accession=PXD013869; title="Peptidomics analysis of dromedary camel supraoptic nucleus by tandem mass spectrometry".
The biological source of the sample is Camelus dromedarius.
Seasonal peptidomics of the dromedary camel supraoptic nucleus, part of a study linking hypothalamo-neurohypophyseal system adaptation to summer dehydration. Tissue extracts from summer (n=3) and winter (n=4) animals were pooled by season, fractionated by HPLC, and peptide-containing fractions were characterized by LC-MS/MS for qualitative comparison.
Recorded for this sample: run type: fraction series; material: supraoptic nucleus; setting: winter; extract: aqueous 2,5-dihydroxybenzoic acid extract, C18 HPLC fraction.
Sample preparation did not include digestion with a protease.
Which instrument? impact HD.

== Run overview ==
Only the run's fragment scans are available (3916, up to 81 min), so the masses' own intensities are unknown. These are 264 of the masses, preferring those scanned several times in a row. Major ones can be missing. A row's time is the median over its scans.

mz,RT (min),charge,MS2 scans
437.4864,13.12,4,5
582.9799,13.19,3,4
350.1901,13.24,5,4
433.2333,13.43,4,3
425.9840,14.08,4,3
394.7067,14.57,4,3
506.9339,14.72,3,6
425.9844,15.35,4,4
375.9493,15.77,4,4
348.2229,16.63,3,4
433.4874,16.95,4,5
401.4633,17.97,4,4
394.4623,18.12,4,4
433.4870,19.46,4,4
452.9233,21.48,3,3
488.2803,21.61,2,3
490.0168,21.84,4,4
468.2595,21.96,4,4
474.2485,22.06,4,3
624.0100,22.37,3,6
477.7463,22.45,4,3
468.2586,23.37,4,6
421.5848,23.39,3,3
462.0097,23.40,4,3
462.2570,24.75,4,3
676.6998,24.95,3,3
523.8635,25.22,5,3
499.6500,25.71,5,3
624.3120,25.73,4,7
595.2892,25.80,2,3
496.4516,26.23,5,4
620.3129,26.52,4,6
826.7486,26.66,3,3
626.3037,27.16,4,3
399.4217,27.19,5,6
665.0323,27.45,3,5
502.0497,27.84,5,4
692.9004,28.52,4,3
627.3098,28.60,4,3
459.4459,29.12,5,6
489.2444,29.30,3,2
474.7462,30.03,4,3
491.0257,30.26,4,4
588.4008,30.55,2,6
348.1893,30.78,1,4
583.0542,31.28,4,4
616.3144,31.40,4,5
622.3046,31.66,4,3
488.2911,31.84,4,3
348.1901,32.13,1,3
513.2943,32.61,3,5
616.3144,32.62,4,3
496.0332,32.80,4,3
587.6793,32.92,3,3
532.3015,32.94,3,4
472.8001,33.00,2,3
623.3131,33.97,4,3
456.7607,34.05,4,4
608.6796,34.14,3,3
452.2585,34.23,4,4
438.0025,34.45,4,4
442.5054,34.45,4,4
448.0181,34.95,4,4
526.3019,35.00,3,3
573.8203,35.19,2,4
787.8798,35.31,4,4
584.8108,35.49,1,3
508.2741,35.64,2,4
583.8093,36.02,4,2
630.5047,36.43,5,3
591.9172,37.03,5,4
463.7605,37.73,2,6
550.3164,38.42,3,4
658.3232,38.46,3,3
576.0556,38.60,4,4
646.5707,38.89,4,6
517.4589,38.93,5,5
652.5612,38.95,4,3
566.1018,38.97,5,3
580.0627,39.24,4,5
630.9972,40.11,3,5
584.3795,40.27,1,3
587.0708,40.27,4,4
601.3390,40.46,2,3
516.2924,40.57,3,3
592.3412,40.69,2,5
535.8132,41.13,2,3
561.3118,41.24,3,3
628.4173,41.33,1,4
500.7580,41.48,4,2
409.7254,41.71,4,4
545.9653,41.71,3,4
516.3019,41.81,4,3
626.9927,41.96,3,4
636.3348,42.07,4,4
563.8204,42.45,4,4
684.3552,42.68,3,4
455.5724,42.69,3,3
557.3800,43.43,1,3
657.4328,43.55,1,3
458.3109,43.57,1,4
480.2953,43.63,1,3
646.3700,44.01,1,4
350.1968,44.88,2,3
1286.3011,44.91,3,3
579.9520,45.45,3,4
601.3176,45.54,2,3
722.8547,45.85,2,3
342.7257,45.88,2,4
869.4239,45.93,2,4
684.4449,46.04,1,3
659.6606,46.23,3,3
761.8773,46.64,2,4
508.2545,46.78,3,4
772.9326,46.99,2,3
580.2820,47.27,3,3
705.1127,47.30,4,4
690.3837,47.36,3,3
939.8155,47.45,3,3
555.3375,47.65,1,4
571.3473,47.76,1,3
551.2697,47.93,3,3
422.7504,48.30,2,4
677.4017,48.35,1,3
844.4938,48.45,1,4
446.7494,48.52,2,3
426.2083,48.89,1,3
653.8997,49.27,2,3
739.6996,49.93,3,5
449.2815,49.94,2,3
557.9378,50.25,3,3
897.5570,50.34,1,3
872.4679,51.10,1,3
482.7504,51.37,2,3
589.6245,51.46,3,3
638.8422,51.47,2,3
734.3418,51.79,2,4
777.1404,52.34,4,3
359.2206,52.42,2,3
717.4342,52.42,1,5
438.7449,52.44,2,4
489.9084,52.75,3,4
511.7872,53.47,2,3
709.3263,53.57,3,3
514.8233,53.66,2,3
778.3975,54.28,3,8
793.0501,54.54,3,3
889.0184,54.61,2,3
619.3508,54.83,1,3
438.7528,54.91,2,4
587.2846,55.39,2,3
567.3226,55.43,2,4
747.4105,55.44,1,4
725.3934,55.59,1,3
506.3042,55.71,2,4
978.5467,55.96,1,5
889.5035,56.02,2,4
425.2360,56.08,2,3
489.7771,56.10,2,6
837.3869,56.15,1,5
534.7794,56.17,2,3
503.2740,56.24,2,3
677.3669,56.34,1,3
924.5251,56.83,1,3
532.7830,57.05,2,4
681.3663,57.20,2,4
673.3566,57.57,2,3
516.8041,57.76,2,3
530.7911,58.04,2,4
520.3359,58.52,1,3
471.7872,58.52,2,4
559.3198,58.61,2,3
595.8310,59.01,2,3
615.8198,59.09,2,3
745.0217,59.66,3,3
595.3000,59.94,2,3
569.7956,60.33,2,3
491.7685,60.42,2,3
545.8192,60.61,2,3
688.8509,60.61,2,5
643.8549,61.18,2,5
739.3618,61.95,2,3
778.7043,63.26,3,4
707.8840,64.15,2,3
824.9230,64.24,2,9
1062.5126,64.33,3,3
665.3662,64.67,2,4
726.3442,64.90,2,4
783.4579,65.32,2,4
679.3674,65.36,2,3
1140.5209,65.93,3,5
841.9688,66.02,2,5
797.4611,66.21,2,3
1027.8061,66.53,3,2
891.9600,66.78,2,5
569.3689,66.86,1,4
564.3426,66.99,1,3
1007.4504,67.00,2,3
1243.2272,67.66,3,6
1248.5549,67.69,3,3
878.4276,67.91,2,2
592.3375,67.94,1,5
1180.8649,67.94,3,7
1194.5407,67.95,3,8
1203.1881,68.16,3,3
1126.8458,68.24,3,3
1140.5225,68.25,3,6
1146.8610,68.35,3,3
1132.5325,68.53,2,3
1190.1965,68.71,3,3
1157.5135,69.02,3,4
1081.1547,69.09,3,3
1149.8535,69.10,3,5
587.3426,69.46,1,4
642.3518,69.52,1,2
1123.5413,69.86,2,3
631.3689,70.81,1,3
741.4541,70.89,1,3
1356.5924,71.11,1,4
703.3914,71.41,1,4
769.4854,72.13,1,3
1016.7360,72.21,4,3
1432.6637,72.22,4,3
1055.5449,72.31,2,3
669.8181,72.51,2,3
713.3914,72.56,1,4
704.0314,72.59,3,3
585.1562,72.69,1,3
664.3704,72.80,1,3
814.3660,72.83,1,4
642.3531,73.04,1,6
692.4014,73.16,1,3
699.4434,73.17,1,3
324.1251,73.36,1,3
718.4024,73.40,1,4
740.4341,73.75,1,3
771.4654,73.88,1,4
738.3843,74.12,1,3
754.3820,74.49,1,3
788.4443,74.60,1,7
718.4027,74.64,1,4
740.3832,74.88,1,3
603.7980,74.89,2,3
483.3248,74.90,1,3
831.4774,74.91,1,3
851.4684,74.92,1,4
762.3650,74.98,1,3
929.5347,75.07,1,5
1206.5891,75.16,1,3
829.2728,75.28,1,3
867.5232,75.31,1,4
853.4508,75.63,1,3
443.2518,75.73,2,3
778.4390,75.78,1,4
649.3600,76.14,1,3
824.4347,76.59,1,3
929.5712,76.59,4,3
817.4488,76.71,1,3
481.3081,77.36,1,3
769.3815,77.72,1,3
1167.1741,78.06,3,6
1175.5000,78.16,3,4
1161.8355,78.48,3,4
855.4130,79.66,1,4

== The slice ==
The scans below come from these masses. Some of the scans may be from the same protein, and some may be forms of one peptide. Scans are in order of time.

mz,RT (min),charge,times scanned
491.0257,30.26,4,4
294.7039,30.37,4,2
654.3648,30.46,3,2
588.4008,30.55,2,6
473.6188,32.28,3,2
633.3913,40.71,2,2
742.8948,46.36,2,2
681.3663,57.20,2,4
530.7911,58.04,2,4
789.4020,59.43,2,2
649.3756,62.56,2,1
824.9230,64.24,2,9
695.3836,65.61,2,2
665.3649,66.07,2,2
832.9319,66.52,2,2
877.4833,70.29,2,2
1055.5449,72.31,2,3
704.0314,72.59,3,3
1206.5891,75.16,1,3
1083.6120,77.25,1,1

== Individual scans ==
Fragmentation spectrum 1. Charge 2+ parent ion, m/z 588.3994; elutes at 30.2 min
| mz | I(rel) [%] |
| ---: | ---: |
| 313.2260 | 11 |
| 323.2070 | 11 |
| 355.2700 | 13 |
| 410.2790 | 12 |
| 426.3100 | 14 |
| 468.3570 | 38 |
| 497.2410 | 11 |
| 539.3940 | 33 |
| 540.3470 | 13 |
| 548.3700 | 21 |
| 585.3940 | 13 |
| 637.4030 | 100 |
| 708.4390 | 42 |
Possible sequences:
  IIKLAPPPKKA | 90%
Peak annotations: {"540.35": "y(5)", "637.40": "y(6)", "708.44": "y(7)", "355.27": "b(3)", "468.36": "b(4)", "539.39": "b(5)", "313.23": "internal KLA", "323.21": "internal PPK", "410.28": "internal KLAP", "426.31": "internal IKLA"}

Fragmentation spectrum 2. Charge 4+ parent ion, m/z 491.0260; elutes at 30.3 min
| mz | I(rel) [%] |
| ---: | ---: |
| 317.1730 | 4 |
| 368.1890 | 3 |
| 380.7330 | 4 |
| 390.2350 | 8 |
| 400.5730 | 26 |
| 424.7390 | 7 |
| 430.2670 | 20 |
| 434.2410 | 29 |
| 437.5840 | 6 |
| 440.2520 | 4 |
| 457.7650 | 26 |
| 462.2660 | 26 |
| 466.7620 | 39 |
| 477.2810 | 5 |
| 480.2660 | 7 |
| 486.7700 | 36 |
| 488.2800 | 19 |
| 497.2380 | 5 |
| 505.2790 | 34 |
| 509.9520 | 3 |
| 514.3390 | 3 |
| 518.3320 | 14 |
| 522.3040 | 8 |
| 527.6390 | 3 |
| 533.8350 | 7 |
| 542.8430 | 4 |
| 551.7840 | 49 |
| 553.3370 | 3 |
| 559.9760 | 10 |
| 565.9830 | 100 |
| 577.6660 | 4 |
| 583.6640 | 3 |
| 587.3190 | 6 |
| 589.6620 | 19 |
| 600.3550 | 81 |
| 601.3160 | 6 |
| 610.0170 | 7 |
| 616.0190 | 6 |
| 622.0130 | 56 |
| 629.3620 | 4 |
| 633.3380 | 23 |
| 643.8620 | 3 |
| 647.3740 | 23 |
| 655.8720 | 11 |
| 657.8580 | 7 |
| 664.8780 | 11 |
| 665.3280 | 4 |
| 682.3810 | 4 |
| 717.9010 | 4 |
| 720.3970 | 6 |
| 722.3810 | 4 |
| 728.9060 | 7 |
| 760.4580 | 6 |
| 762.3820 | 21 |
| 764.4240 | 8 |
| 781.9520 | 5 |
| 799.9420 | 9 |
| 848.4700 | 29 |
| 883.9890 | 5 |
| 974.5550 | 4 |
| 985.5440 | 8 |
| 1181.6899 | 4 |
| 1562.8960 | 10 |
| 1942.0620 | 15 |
Possible sequences:
  PPAPAAQEPKDVLEKKKD | 99%
Peak annotations: {"390.24": "y(3)", "518.33": "y(4)", "647.37": "y(5)", "760.46": "y(6)", "380.73": "y(6)²⁺", "430.27": "y(7)²⁺", "974.56": "y(8)", "600.36": "y(10)²⁺", "400.57": "y(10)³⁺", "664.88": "y(11)²⁺", "728.91": "y(12)²⁺", "764.42": "y(13)²⁺", "509.95": "y(13)³⁺", "799.94": "y(14)²⁺", "848.47": "y(15)²⁺", "565.98": "y(15)³⁺", "424.74": "y(15)⁴⁺", "883.99": "y(16)²⁺", "589.66": "y(16)³⁺", "622.01": "y(17)³⁺", "466.76": "y(17)⁴⁺", "434.24": "b(5)", "505.28": "b(6)", "633.34": "b(7)", "762.38": "b(8)", "551.78": "b(11)²⁺", "601.32": "b(12)²⁺", "657.86": "b(13)²⁺", "722.38": "b(14)²⁺", "610.02": "b(17)³⁺", "629.36": "y(5)-H2O", "1181.69": "y(10)-H2O", "655.87": "y(11)-H2O²⁺", "720.40": "y(12)-NH3²⁺", "477.28": "a(6)", "486.77": "p-NH3⁴⁺", "440.25": "internal PKDV", "497.24": "internal PAAQE", "514.34": "internal EKKK", "553.34": "internal PKDVL", "682.38": "internal PKDVLE"}

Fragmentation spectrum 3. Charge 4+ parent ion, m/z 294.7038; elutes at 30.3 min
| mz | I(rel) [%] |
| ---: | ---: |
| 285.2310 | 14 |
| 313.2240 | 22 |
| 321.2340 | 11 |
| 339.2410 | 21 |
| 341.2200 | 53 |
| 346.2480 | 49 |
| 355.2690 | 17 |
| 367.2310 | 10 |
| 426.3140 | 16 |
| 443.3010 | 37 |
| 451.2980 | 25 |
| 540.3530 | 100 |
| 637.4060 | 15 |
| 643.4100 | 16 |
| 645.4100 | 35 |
Same neutral mass as scan 1, in a different charge state and at about the same time. The peaks in common include that scan's b(3), y(5) and y(6).
Possible sequences:
  IIKLAPPPKKA | 95%
Peak annotations: {"346.25": "y(3)", "443.30": "y(4)", "540.35": "y(5)", "637.41": "y(6)", "355.27": "b(3)", "313.22": "internal KLA"}

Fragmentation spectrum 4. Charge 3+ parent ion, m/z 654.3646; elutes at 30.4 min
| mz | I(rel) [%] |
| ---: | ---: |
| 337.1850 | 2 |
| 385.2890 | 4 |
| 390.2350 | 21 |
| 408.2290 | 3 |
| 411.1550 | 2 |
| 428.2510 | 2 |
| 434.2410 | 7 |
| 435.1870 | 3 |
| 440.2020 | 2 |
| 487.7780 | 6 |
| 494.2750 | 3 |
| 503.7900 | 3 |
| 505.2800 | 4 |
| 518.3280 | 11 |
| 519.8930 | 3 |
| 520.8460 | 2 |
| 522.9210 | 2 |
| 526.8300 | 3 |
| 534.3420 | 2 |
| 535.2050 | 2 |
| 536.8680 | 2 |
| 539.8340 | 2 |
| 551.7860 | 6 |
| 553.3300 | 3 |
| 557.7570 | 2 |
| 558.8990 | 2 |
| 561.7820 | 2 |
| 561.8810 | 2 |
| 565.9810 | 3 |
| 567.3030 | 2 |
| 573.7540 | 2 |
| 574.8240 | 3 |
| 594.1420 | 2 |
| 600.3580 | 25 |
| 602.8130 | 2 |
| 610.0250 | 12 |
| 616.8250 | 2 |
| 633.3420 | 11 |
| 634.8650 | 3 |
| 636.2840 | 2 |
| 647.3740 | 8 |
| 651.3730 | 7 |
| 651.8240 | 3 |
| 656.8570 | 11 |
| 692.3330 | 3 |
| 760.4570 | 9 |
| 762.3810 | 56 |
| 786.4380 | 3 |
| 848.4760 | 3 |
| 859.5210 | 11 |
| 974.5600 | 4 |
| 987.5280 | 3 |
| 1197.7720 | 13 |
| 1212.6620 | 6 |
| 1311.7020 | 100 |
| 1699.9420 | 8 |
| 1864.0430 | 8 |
The same neutral mass as scan 2, at another charge and at about the same time. Shared peaks include scan 2's y(3), y(4), y(5), y(6), y(8), y(10)²⁺, y(15)²⁺ and y(15)³⁺.
Possible sequences:
  PPAPAAQEPKDVLEKKKD | 99%
Peak annotations: {"390.24": "y(3)", "518.33": "y(4)", "647.37": "y(5)", "760.46": "y(6)", "859.52": "y(7)", "974.56": "y(8)", "487.78": "y(8)²⁺", "600.36": "y(10)²⁺", "848.48": "y(15)²⁺", "565.98": "y(15)³⁺", "1864.04": "y(17)", "434.24": "b(5)", "505.28": "b(6)", "633.34": "b(7)", "762.38": "b(8)", "987.53": "b(10)", "494.28": "b(10)²⁺", "551.79": "b(11)²⁺", "786.44": "b(15)²⁺", "1699.94": "b(16)", "1311.70": "y(11)-NH3", "408.23": "internal PAPAA"}

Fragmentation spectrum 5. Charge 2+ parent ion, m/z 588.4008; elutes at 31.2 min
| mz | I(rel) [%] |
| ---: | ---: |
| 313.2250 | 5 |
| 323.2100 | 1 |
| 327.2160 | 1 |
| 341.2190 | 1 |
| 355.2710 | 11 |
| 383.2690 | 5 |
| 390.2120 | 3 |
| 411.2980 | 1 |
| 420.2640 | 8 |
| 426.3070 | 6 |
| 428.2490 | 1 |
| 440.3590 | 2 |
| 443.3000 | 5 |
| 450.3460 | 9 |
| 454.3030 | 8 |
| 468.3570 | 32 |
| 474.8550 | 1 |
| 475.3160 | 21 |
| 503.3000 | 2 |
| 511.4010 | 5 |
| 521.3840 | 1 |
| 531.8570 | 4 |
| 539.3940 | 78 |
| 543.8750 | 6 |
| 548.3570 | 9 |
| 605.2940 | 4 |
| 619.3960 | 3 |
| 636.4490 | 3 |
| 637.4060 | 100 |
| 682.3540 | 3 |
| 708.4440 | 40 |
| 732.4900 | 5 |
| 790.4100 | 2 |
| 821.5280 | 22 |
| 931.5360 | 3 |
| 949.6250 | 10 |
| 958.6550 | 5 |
Same neutral mass as scan 3, in a different charge state. Shared peaks include that scan's b(3), y(4) and y(6).
Possible sequences:
  IIKLAPPPKKA | 99%
Peak annotations: {"443.30": "y(4)", "637.41": "y(6)", "708.44": "y(7)", "821.53": "y(8)", "949.63": "y(9)", "475.32": "y(9)²⁺", "531.86": "y(10)²⁺", "355.27": "b(3)", "468.36": "b(4)", "539.39": "b(5)", "636.45": "b(6)", "958.66": "b(9)", "543.88": "b(10)²⁺", "450.35": "b(4)-H2O", "521.38": "b(5)-H2O", "440.36": "a(4)", "511.40": "a(5)", "313.23": "internal KLA", "323.21": "internal PPK", "420.26": "internal PPPK", "426.31": "internal IKLA", "548.36": "internal PPPKK"}

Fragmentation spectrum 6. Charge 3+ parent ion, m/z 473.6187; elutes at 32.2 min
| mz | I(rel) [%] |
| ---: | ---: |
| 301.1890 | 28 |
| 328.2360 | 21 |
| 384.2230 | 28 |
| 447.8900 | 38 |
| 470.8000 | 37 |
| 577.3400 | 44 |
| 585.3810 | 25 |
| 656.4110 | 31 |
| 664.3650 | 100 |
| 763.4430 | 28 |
Possible sequences:
  LGKTGKAVSYLGPK | 90%
Peak annotations: {"301.19": "y(3)", "577.34": "y(5)", "664.37": "y(6)", "763.44": "y(7)", "585.38": "b(6)", "656.41": "b(7)"}

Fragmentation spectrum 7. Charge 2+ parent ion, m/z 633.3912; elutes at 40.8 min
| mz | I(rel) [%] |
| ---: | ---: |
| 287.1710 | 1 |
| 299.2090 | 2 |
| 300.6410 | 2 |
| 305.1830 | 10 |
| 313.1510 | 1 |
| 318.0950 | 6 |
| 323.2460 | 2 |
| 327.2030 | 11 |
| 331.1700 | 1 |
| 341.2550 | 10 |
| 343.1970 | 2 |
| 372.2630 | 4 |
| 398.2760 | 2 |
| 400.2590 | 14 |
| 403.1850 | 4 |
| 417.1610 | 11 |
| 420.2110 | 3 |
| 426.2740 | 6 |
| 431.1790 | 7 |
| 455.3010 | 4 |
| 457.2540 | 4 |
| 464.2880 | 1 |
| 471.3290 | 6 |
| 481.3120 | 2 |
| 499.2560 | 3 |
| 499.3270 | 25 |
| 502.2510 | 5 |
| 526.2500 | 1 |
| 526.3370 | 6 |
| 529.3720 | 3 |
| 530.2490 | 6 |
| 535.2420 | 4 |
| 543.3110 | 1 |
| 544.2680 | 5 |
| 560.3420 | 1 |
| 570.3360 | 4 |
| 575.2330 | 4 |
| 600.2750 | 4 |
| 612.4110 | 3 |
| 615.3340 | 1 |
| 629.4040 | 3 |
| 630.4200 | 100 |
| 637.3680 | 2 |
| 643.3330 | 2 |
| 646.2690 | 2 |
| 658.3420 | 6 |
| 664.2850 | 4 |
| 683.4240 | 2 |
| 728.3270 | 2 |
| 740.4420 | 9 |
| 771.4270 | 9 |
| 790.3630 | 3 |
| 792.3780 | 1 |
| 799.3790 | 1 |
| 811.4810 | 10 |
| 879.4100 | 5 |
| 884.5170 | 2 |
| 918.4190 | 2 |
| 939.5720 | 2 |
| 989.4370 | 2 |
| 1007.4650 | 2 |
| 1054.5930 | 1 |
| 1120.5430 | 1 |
Possible sequences:
  ALAAKAGLLGQPR | 90%
Peak annotations: {"457.25": "y(4)", "570.34": "y(5)", "683.42": "y(6)", "740.44": "y(7)", "811.48": "y(8)", "939.57": "y(9)", "327.20": "b(4)", "455.30": "b(5)", "526.34": "b(6)", "299.21": "a(4)"}

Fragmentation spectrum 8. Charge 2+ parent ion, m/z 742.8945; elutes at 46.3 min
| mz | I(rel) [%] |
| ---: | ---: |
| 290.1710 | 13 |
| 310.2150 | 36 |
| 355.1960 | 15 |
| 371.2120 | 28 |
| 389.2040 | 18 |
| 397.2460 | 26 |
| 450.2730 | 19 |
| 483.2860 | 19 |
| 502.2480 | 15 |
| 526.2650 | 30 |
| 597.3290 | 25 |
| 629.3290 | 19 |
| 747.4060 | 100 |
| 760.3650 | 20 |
Possible sequences:
  PVISAEKAYHEQL | 99%
Peak annotations: {"389.20": "y(3)", "526.27": "y(4)", "760.37": "y(6)", "310.22": "b(3)", "397.25": "b(4)", "597.33": "b(6)", "450.27": "b(5)-H2O"}

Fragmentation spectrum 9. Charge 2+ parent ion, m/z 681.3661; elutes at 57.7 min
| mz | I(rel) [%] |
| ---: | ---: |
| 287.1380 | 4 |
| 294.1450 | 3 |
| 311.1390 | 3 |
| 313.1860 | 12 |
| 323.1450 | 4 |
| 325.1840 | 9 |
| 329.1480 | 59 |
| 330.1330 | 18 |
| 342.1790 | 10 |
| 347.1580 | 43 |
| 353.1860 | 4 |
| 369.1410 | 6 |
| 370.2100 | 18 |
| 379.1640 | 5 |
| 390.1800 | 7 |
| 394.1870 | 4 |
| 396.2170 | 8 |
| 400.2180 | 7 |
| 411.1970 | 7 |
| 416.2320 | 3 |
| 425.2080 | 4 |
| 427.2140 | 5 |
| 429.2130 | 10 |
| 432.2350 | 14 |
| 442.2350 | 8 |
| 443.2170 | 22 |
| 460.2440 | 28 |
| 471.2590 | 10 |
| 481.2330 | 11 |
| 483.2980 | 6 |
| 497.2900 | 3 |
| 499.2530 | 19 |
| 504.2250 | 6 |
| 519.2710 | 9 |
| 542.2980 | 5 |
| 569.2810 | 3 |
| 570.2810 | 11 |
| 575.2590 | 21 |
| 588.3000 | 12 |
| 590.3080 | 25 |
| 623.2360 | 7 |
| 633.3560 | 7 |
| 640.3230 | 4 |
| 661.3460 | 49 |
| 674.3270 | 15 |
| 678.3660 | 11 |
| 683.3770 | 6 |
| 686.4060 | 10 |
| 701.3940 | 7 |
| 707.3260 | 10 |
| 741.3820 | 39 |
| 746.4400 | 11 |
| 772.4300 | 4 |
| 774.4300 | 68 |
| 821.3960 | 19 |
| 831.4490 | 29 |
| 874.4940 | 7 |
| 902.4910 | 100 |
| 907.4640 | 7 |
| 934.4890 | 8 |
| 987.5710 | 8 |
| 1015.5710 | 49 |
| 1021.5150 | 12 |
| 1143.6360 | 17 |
Possible sequences:
  RFQSAAIGALQEA | 99%
Peak annotations: {"347.16": "y(3)", "460.24": "y(4)", "588.30": "y(6)", "701.39": "y(7)", "772.43": "y(8)", "432.24": "b(3)", "519.27": "b(4)", "590.31": "b(5)", "661.35": "b(6)", "774.43": "b(7)", "831.45": "b(8)", "416.23": "b(8)²⁺", "902.49": "b(9)", "1015.57": "b(10)", "1143.64": "b(11)", "329.15": "y(3)-H2O", "330.13": "y(3)-NH3", "442.24": "y(4)-H2O", "443.22": "y(4)-NH3", "683.38": "y(7)-H2O", "746.44": "a(7)", "874.49": "a(9)", "287.14": "internal QSA", "370.21": "internal GALQ"}

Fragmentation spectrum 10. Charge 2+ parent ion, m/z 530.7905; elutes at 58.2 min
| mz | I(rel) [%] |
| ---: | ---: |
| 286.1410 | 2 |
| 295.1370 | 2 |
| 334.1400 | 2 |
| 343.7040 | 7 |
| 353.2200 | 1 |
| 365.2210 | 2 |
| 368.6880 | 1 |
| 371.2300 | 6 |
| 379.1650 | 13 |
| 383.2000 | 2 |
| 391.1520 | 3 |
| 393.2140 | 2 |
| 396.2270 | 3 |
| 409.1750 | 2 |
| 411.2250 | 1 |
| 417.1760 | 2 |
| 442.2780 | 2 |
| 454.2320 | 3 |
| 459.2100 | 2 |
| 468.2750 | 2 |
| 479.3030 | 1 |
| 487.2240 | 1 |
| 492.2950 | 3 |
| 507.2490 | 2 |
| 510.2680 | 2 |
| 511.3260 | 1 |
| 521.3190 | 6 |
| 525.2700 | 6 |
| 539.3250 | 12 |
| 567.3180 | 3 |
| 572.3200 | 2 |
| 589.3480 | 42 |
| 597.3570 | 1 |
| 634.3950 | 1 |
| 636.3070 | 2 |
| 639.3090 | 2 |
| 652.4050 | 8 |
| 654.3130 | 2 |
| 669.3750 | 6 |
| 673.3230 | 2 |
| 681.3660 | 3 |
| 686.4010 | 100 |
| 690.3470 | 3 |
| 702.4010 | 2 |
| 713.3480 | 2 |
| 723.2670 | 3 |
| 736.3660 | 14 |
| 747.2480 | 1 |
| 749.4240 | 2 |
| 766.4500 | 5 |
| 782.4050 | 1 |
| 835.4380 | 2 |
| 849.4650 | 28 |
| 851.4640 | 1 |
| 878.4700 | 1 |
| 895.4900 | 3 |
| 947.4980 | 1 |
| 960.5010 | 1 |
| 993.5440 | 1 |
Possible sequences:
  LKEPALNEF | 90%
Peak annotations: {"409.18": "y(3)", "690.35": "y(6)", "947.50": "y(8)", "371.23": "b(3)", "539.33": "b(5)", "652.41": "b(6)", "766.45": "b(7)", "895.49": "b(8)", "673.32": "y(6)-NH3", "353.22": "b(3)-H2O", "634.40": "b(6)-H2O", "749.42": "b(7)-NH3", "878.47": "b(8)-NH3", "511.33": "a(5)"}

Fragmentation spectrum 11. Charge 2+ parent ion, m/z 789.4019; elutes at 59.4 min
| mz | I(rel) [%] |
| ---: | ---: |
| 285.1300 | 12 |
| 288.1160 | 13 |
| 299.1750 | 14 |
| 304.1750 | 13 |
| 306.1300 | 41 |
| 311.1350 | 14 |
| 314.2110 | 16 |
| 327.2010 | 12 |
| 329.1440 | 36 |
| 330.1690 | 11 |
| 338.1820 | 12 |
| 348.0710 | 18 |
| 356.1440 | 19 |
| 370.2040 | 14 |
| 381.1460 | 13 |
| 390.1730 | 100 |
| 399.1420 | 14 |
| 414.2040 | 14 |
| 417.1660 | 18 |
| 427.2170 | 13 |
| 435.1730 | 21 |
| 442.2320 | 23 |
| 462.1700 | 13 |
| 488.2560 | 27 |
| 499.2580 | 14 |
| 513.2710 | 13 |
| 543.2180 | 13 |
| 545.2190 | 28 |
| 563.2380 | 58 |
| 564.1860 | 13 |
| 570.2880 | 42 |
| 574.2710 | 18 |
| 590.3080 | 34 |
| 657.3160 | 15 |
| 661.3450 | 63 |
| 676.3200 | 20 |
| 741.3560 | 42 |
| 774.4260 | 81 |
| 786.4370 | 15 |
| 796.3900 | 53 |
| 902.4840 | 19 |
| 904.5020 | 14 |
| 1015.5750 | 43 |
Relative to scan 9, the neutral mass is about 216.07 Da heavier. Shared peaks include scan 9's b(5), b(6), b(7), b(9) and b(10). Shifted by that mass: that scan's y(3) to 563.24 (y(5) here), y(4) to 676.32 (y(6) here).
Possible sequences:
  RFQSAAIGALQEASE | 98%
Peak annotations: {"306.13": "y(3)", "435.17": "y(4)", "563.24": "y(5)", "676.32": "y(6)", "304.18": "b(2)", "590.31": "b(5)", "661.35": "b(6)", "774.43": "b(7)", "902.48": "b(9)", "1015.58": "b(10)", "288.12": "y(3)-H2O", "417.17": "y(4)-H2O", "545.22": "y(5)-H2O", "311.14": "internal QEA-H2O", "329.14": "internal QEA", "442.23": "internal ALQE"}

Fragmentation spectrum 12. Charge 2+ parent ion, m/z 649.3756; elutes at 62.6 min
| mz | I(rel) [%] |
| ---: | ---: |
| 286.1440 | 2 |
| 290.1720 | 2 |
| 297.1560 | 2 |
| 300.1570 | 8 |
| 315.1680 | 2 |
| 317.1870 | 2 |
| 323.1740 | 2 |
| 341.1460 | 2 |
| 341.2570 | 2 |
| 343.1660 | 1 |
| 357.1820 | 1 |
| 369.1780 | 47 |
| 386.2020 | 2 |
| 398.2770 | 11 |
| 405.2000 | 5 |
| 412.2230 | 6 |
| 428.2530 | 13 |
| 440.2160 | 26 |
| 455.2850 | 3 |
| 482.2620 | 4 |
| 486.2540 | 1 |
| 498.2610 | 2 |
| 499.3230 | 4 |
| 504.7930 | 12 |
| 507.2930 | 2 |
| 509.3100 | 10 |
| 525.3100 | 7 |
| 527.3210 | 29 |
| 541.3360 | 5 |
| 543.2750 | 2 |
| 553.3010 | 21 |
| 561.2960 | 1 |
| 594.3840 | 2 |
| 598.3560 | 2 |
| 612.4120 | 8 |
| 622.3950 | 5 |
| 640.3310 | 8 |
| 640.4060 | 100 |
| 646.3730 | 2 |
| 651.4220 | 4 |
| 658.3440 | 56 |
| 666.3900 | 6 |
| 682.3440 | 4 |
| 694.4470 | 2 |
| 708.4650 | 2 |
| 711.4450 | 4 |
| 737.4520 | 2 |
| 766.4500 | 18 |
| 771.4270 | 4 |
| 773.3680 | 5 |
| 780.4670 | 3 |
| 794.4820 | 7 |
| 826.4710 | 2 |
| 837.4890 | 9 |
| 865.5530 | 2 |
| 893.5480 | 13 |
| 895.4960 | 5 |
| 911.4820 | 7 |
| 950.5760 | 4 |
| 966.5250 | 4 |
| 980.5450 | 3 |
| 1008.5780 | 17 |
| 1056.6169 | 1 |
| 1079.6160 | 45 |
Possible sequences:
  LEGKVLPGVDALS | 99%
Peak annotations: {"290.17": "y(3)", "405.20": "y(4)", "561.30": "y(6)", "658.34": "y(7)", "771.43": "y(8)", "300.16": "b(3)", "428.25": "b(4)", "527.32": "b(5)", "640.41": "b(6)", "737.45": "b(7)", "794.48": "b(8)", "893.55": "b(9)", "1008.58": "b(10)", "504.79": "b(10)²⁺", "1079.62": "b(11)", "486.25": "y(5)-H2O", "543.28": "y(6)-H2O", "640.33": "y(7)-H2O", "509.31": "b(5)-H2O", "622.40": "b(6)-H2O", "499.32": "a(5)", "612.41": "a(6)", "865.55": "a(9)", "297.16": "internal EGK-H2O", "315.17": "internal EGK", "341.26": "internal KVL", "343.17": "internal GVDA", "369.18": "internal PGVD", "398.28": "internal GKVL", "440.22": "internal PGVDA", "553.30": "internal PGVDAL"}

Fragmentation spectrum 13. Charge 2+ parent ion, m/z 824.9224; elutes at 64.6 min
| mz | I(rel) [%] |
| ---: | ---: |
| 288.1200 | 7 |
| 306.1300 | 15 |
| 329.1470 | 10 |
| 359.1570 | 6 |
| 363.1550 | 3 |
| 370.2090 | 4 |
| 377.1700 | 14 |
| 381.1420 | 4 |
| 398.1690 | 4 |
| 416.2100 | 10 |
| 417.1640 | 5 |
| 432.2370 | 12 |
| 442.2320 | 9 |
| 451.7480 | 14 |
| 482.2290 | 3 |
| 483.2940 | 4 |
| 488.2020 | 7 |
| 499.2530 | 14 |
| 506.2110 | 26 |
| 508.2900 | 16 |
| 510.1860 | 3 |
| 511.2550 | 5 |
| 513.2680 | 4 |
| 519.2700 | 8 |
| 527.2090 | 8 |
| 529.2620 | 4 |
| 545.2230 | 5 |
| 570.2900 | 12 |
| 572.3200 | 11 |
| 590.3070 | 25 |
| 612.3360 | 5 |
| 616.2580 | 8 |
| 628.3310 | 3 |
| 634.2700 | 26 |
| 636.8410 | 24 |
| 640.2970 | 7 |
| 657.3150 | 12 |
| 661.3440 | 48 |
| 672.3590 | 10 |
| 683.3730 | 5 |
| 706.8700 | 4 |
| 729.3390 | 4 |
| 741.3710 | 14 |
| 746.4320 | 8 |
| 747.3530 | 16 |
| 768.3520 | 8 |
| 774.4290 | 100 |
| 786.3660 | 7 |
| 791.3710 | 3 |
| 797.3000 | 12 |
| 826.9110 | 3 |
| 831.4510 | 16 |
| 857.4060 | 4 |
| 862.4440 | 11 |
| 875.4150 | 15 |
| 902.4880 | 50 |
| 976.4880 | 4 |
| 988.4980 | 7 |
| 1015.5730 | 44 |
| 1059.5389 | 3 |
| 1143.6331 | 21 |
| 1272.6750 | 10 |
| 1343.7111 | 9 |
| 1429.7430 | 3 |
Relative to scan 11, this peptide measures about 71.04 Da heavier. Recurring here: that scan's b(5), b(6), b(7), b(9) and b(10). Shifted by that mass: scan 11's y(3) to 377.17 (y(4) here), y(4) to 506.21 (y(5) here), y(5) to 634.27 (y(6) here), y(6) to 747.35 (y(7) here).
Possible sequences:
  RFQSAAIGALQEASEA | 99%
Peak annotations: {"306.13": "y(3)", "377.17": "y(4)", "506.21": "y(5)", "634.27": "y(6)", "747.35": "y(7)", "875.42": "y(9)", "988.50": "y(10)", "1059.54": "y(11)", "432.24": "b(3)", "519.27": "b(4)", "590.31": "b(5)", "661.34": "b(6)", "774.43": "b(7)", "831.45": "b(8)", "902.49": "b(9)", "451.75": "b(9)²⁺", "1015.57": "b(10)", "508.29": "b(10)²⁺", "1143.63": "b(11)", "572.32": "b(11)²⁺", "1272.68": "b(12)", "636.84": "b(12)²⁺", "1343.71": "b(13)", "672.36": "b(13)²⁺", "288.12": "y(3)-H2O", "359.16": "y(4)-H2O", "488.20": "y(5)-H2O", "616.26": "y(6)-H2O", "729.34": "y(7)-H2O", "857.41": "y(9)-H2O", "628.33": "b(12)-NH3²⁺", "706.87": "b(14)-H2O²⁺", "746.43": "a(7)", "329.15": "internal QEA", "370.21": "internal GALQ", "417.16": "internal EASE", "442.23": "internal ALQE"}

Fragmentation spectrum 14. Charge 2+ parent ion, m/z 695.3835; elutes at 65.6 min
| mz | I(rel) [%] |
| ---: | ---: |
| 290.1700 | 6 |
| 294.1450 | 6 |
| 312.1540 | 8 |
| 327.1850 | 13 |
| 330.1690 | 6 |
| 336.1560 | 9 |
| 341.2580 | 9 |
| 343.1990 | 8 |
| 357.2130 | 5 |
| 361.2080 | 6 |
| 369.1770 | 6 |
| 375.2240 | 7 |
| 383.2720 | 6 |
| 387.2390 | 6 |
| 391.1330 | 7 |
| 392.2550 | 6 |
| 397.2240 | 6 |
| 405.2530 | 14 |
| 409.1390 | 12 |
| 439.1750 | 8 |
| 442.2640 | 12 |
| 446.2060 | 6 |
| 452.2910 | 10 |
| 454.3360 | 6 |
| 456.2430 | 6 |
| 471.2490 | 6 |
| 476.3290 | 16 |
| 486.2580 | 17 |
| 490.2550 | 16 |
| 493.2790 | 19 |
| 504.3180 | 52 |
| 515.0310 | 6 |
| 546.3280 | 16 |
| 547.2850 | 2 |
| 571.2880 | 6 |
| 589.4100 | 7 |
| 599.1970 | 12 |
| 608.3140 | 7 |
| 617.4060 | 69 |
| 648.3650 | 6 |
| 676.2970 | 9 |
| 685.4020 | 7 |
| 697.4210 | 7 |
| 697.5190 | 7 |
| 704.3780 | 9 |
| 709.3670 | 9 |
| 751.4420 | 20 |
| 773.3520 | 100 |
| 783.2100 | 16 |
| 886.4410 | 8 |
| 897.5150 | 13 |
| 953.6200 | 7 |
Possible sequences:
  VIKYLPGPLQDM[+15.9949] | 45%
  VLKYLPGPLQDM[+15.9949] | 45%
Peak annotations (top candidate): {"409.14": "y(3)", "676.30": "y(6)", "773.35": "y(7)", "886.44": "y(8)", "341.26": "b(3)", "504.32": "b(4)", "617.41": "b(5)", "391.13": "y(3)-H2O", "697.42": "b(6)-NH3", "546.33": "b(10)-H2O²⁺", "589.41": "a(5)", "405.25": "internal IKY", "493.28": "internal PGPLQ"}

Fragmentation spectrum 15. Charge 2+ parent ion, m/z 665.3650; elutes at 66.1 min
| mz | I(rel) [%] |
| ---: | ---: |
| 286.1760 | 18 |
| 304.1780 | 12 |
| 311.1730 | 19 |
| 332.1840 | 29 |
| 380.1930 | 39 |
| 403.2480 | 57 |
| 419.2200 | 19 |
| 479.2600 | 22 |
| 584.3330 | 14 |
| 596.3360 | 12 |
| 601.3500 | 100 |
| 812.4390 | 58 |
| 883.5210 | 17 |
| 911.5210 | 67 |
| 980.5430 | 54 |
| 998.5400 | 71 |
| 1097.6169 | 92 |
Possible sequences:
  FRVPTPNVSVVD | 99%
Peak annotations: {"332.18": "y(3)", "419.22": "y(4)", "304.18": "b(2)", "403.25": "b(3)", "601.35": "b(5)", "812.44": "b(7)", "911.52": "b(8)", "998.54": "b(9)", "1097.62": "b(10)", "584.33": "b(5)-NH3", "980.54": "b(9)-H2O", "883.52": "a(8)", "286.18": "internal VSV", "311.17": "internal PNV"}

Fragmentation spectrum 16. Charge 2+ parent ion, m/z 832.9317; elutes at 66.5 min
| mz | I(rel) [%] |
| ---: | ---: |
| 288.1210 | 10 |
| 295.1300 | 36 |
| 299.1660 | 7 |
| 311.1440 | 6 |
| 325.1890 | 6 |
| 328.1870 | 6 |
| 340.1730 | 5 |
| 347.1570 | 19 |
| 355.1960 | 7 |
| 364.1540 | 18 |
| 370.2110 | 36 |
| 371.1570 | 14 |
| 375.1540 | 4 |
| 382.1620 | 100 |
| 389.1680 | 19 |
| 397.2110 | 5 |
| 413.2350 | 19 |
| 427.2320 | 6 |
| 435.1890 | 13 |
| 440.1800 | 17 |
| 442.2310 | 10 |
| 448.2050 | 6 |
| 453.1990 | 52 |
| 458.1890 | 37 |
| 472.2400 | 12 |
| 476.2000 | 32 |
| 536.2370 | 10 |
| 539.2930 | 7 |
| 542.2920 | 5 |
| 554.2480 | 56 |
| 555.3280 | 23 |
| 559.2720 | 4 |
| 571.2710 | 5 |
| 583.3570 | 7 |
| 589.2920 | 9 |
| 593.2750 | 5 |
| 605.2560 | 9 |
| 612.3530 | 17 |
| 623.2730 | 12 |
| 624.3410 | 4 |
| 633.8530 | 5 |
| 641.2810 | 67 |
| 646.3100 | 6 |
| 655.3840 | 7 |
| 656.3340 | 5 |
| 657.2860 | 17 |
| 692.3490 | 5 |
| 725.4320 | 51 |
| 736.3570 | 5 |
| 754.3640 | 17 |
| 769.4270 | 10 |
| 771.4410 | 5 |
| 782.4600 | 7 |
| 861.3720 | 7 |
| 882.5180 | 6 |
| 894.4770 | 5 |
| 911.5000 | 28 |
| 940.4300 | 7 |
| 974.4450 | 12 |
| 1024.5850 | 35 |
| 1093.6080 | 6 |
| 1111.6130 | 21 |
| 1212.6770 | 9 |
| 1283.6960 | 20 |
Possible sequences: not identified

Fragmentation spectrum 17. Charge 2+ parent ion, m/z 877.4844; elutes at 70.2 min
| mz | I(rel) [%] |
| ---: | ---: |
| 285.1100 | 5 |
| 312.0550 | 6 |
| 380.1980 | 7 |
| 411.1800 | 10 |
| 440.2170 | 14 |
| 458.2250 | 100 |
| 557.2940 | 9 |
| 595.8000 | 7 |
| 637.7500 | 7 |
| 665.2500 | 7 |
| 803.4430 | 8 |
Possible sequences:
  KVGINYQPPTVVPGGDL | 60%
Peak annotations: {"458.23": "y(5)", "557.29": "y(6)", "803.44": "b(7)", "440.22": "y(5)-H2O"}

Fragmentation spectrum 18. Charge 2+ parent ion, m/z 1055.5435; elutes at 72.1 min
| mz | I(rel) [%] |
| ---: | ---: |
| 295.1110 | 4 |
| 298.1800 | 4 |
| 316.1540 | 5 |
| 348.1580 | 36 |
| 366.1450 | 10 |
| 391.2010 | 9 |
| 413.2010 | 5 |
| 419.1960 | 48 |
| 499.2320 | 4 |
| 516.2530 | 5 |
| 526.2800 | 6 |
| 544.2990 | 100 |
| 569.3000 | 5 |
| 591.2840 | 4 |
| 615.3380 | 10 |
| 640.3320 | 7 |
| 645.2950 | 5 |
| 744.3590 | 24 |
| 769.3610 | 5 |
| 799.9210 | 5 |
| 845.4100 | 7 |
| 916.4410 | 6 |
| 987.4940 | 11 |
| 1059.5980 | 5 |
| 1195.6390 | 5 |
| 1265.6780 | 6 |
Possible sequences:
  FEAAPEVTAAPKPDAAPSIDL | 99%
Peak annotations: {"544.30": "y(5)", "615.34": "y(6)", "1265.68": "y(13)", "348.16": "b(3)", "419.20": "b(4)", "516.25": "b(5)", "645.30": "b(6)", "744.36": "b(7)", "845.41": "b(8)", "916.44": "b(9)", "987.49": "b(10)", "526.28": "y(5)-H2O", "391.20": "a(4)", "298.18": "internal PSI", "316.15": "internal SID", "569.30": "internal PEVTAA"}

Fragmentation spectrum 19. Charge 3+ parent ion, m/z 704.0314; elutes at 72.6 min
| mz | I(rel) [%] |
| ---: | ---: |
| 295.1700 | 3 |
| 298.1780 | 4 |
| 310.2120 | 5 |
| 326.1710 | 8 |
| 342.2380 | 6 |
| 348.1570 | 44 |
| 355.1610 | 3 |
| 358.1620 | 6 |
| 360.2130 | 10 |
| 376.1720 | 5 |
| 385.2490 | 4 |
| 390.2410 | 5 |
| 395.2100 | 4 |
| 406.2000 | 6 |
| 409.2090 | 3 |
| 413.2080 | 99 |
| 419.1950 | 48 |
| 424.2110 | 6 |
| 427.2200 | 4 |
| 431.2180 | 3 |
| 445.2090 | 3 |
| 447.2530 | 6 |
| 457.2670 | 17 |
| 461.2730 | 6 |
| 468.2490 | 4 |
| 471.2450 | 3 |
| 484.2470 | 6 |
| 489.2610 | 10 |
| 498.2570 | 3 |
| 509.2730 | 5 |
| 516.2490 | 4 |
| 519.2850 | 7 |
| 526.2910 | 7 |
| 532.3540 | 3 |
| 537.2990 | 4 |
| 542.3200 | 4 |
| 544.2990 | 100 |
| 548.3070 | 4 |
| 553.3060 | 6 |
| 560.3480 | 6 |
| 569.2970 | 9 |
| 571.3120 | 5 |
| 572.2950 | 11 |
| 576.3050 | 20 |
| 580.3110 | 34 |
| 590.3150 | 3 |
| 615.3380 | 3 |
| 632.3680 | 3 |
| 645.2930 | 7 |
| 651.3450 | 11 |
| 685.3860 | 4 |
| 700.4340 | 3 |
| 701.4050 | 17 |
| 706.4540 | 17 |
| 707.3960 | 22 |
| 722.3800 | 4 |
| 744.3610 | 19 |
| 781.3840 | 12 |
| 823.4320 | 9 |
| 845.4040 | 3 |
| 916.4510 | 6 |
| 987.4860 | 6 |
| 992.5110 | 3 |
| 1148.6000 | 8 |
The same neutral mass as scan 18, in a different charge state and at about the same time. The peaks in common include scan 18's b(5), b(6), b(7), b(8), b(9), b(10), y(5) and y(6).
Possible sequences:
  FEAAPEVTAAPKPDAAPSIDL | 99%
Peak annotations: {"360.21": "y(3)", "447.25": "y(4)", "544.30": "y(5)", "615.34": "y(6)", "348.16": "b(3)", "419.20": "b(4)", "516.25": "b(5)", "645.29": "b(6)", "744.36": "b(7)", "845.40": "b(8)", "916.45": "b(9)", "987.49": "b(10)", "526.29": "y(5)-H2O", "553.31": "y(11)-H2O²⁺", "298.18": "internal PSI", "326.17": "internal PEV", "355.16": "internal PDAA", "413.21": "internal PSID", "427.22": "internal PEVT", "498.26": "internal PEVTA", "509.27": "internal PKPDA", "569.30": "internal PEVTAA", "580.31": "internal PKPDAA"}

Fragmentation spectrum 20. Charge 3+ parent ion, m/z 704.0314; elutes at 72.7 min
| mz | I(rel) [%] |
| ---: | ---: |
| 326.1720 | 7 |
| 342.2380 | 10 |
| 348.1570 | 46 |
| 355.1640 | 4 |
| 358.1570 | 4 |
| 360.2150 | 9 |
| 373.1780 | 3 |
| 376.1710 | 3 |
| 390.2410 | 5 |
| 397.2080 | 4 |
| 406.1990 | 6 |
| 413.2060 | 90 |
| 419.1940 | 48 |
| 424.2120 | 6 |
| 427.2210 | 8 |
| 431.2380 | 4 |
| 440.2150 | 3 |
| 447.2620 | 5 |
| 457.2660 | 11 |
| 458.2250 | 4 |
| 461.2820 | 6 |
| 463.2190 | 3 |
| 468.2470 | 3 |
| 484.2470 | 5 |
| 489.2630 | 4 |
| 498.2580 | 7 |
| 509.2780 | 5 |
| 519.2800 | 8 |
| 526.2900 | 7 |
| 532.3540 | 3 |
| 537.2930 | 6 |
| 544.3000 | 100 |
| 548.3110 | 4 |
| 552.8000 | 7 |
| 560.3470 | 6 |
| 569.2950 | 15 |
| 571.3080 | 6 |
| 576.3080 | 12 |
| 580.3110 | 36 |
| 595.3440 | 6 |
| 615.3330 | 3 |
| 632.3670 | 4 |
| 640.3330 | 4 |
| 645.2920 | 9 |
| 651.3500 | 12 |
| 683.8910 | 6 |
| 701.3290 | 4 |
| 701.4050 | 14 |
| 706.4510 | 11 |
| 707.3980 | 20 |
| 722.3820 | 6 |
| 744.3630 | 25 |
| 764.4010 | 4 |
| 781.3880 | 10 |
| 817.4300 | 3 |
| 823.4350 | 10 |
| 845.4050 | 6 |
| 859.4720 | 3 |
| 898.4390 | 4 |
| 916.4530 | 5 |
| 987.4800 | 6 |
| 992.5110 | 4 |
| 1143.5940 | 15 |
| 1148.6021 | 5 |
Same precursor as scan 19 and at about the same time. The peaks in common include scan 19's b(6), b(7), b(8), b(9), b(10), y(3), y(5) and y(6).
Possible sequences:
  FEAAPEVTAAPKPDAAPSIDL | 99%
Peak annotations: {"360.22": "y(3)", "544.30": "y(5)", "615.33": "y(6)", "348.16": "b(3)", "419.19": "b(4)", "645.29": "b(6)", "744.36": "b(7)", "845.41": "b(8)", "916.45": "b(9)", "987.48": "b(10)", "526.29": "y(5)-H2O", "326.17": "internal PEV", "355.16": "internal PDAA", "397.21": "internal APEV", "413.21": "internal PSID", "427.22": "internal PEVT", "498.26": "internal PEVTA", "509.28": "internal PKPDA", "569.30": "internal PEVTAA", "580.31": "internal PKPDAA"}

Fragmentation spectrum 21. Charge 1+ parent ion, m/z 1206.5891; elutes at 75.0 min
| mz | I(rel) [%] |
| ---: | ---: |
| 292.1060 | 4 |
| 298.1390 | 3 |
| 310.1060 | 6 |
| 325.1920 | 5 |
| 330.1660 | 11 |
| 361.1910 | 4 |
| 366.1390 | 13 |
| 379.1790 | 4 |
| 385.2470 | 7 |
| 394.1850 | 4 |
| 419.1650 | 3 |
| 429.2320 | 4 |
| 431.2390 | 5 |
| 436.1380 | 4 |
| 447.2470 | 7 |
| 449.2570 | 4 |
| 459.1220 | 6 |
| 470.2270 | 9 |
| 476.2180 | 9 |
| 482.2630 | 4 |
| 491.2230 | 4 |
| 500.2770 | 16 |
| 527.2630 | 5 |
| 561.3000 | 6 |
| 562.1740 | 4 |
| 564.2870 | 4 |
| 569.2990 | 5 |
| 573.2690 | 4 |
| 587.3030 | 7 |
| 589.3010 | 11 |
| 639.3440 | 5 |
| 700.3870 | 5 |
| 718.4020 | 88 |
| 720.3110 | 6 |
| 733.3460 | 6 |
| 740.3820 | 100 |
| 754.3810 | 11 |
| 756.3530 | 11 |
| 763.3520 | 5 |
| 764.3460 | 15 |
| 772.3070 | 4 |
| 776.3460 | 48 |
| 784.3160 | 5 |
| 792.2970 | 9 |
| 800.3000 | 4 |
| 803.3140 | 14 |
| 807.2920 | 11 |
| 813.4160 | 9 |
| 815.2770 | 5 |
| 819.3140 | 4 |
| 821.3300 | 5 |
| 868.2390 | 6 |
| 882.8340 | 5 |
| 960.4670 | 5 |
Possible sequences:
  VM[+15.9949]FPANGNIDL | 75%
Peak annotations: {"813.42": "y(8)", "394.19": "b(3)", "491.22": "b(4)", "733.35": "b(7)", "960.47": "b(9)"}

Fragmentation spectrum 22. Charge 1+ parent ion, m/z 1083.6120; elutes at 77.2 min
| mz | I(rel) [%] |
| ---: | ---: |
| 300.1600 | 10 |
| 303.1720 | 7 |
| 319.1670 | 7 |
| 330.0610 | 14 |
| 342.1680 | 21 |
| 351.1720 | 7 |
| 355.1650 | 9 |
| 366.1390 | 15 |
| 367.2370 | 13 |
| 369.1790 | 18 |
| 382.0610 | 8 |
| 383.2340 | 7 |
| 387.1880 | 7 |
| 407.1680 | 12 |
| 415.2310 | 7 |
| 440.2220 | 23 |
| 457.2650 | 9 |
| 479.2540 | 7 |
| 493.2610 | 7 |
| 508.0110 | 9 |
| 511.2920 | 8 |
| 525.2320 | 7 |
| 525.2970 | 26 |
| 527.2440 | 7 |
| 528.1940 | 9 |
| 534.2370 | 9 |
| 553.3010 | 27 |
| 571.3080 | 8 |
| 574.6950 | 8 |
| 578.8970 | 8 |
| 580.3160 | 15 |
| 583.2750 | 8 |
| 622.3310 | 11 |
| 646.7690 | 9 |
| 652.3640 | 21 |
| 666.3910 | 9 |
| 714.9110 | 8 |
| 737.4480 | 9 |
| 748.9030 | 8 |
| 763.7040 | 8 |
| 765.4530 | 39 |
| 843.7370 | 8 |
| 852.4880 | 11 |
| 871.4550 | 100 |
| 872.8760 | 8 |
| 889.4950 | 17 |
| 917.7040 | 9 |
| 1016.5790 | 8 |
Possible sequences:
  VLPGVDALSNV | 90%
Peak annotations: {"319.17": "y(3)", "871.46": "y(9)", "367.24": "b(4)", "652.36": "b(7)", "765.45": "b(8)", "852.49": "b(9)", "369.18": "internal PGVD", "387.19": "internal DALS", "553.30": "internal PGVDAL"}

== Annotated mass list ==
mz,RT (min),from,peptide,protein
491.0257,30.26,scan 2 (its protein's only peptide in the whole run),PPAPAAQEPKDVLEKKKD,protein disulfide-isomerase (A0A5N4CD92) (rests on one peptide)
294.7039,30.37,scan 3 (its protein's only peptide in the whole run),IIKLAPPPKKA,Astrocytic phosphoprotein PEA-15 (A0A5N4CP08) (rests on one peptide)
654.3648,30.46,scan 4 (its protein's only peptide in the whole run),PPAPAAQEPKDVLEKKKD,protein disulfide-isomerase (A0A5N4CD92) (rests on one peptide)
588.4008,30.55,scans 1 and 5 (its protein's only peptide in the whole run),IIKLAPPPKKA,Astrocytic phosphoprotein PEA-15 (A0A5N4CP08) (rests on one peptide)
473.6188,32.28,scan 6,LGKTGKAVSYLGPK,Copper transport protein ATOX1 (A0A5N4ECW3)
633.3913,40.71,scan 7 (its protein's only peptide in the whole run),ALAAKAGLLGQPR,Mitochondrial import inner membrane translocase subunit (A0A5N4E156) (rests on one peptide)
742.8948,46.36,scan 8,PVISAEKAYHEQL,Tubulin alpha chain (A0A5N4E7A2)
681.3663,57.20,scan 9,RFQSAAIGALQEA,Histone H3 (A0A5N4D610)
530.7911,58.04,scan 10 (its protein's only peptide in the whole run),LKEPALNEF,Proteasome activator complex subunit 1 (A0A5N4E175) (rests on one peptide)
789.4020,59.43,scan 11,RFQSAAIGALQEASE,Histone H3 (A0A5N4D610)
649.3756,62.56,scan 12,LEGKVLPGVDALS,Phosphoglycerate kinase (A0A5N4C286)
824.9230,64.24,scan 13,RFQSAAIGALQEASEA,Histone H3 (A0A5N4D610)
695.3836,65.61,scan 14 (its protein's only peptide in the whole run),VIKYLPGPLQDM[+15.9949] (I or L uncertain),Complexin-1 (A0A5N4EI57) (rests on one peptide)
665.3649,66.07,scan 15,FRVPTPNVSVVD,Glyceraldehyde-3-phosphate dehydrogenase (A0A5N4C6U9)
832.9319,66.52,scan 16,unknown,-
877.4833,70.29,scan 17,KVGINYQPPTVVPGGDL (uncertain),"Tubulin alpha chain (A0A5N4E7A2), if the peptide is right"
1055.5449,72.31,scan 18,FEAAPEVTAAPKPDAAPSIDL,Clathrin coat assembly protein AP180 (A0A5N4DX53)
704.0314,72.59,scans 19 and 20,FEAAPEVTAAPKPDAAPSIDL,Clathrin coat assembly protein AP180 (A0A5N4DX53)
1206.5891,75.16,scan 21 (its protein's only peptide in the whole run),VM[+15.9949]FPANGNIDL (uncertain),"Sodium/potassium-transporting ATPase subunit beta (A0A5N4D2V9), if the peptide is right (rests on one peptide)"
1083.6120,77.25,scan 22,VLPGVDALSNV,Phosphoglycerate kinase (A0A5N4C286)

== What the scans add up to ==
- Scans 9, 11 and 13: 3 peptides of Histone H3 (Cadr_000019824, A0A5N4D610). These scans cover residues 84-99 of its 136 residues.
- Scans 12 and 22: 2 peptides of Phosphoglycerate kinase (Cadr_000003108, A0A5N4C286). These scans cover residues 403-417 of its 417 residues.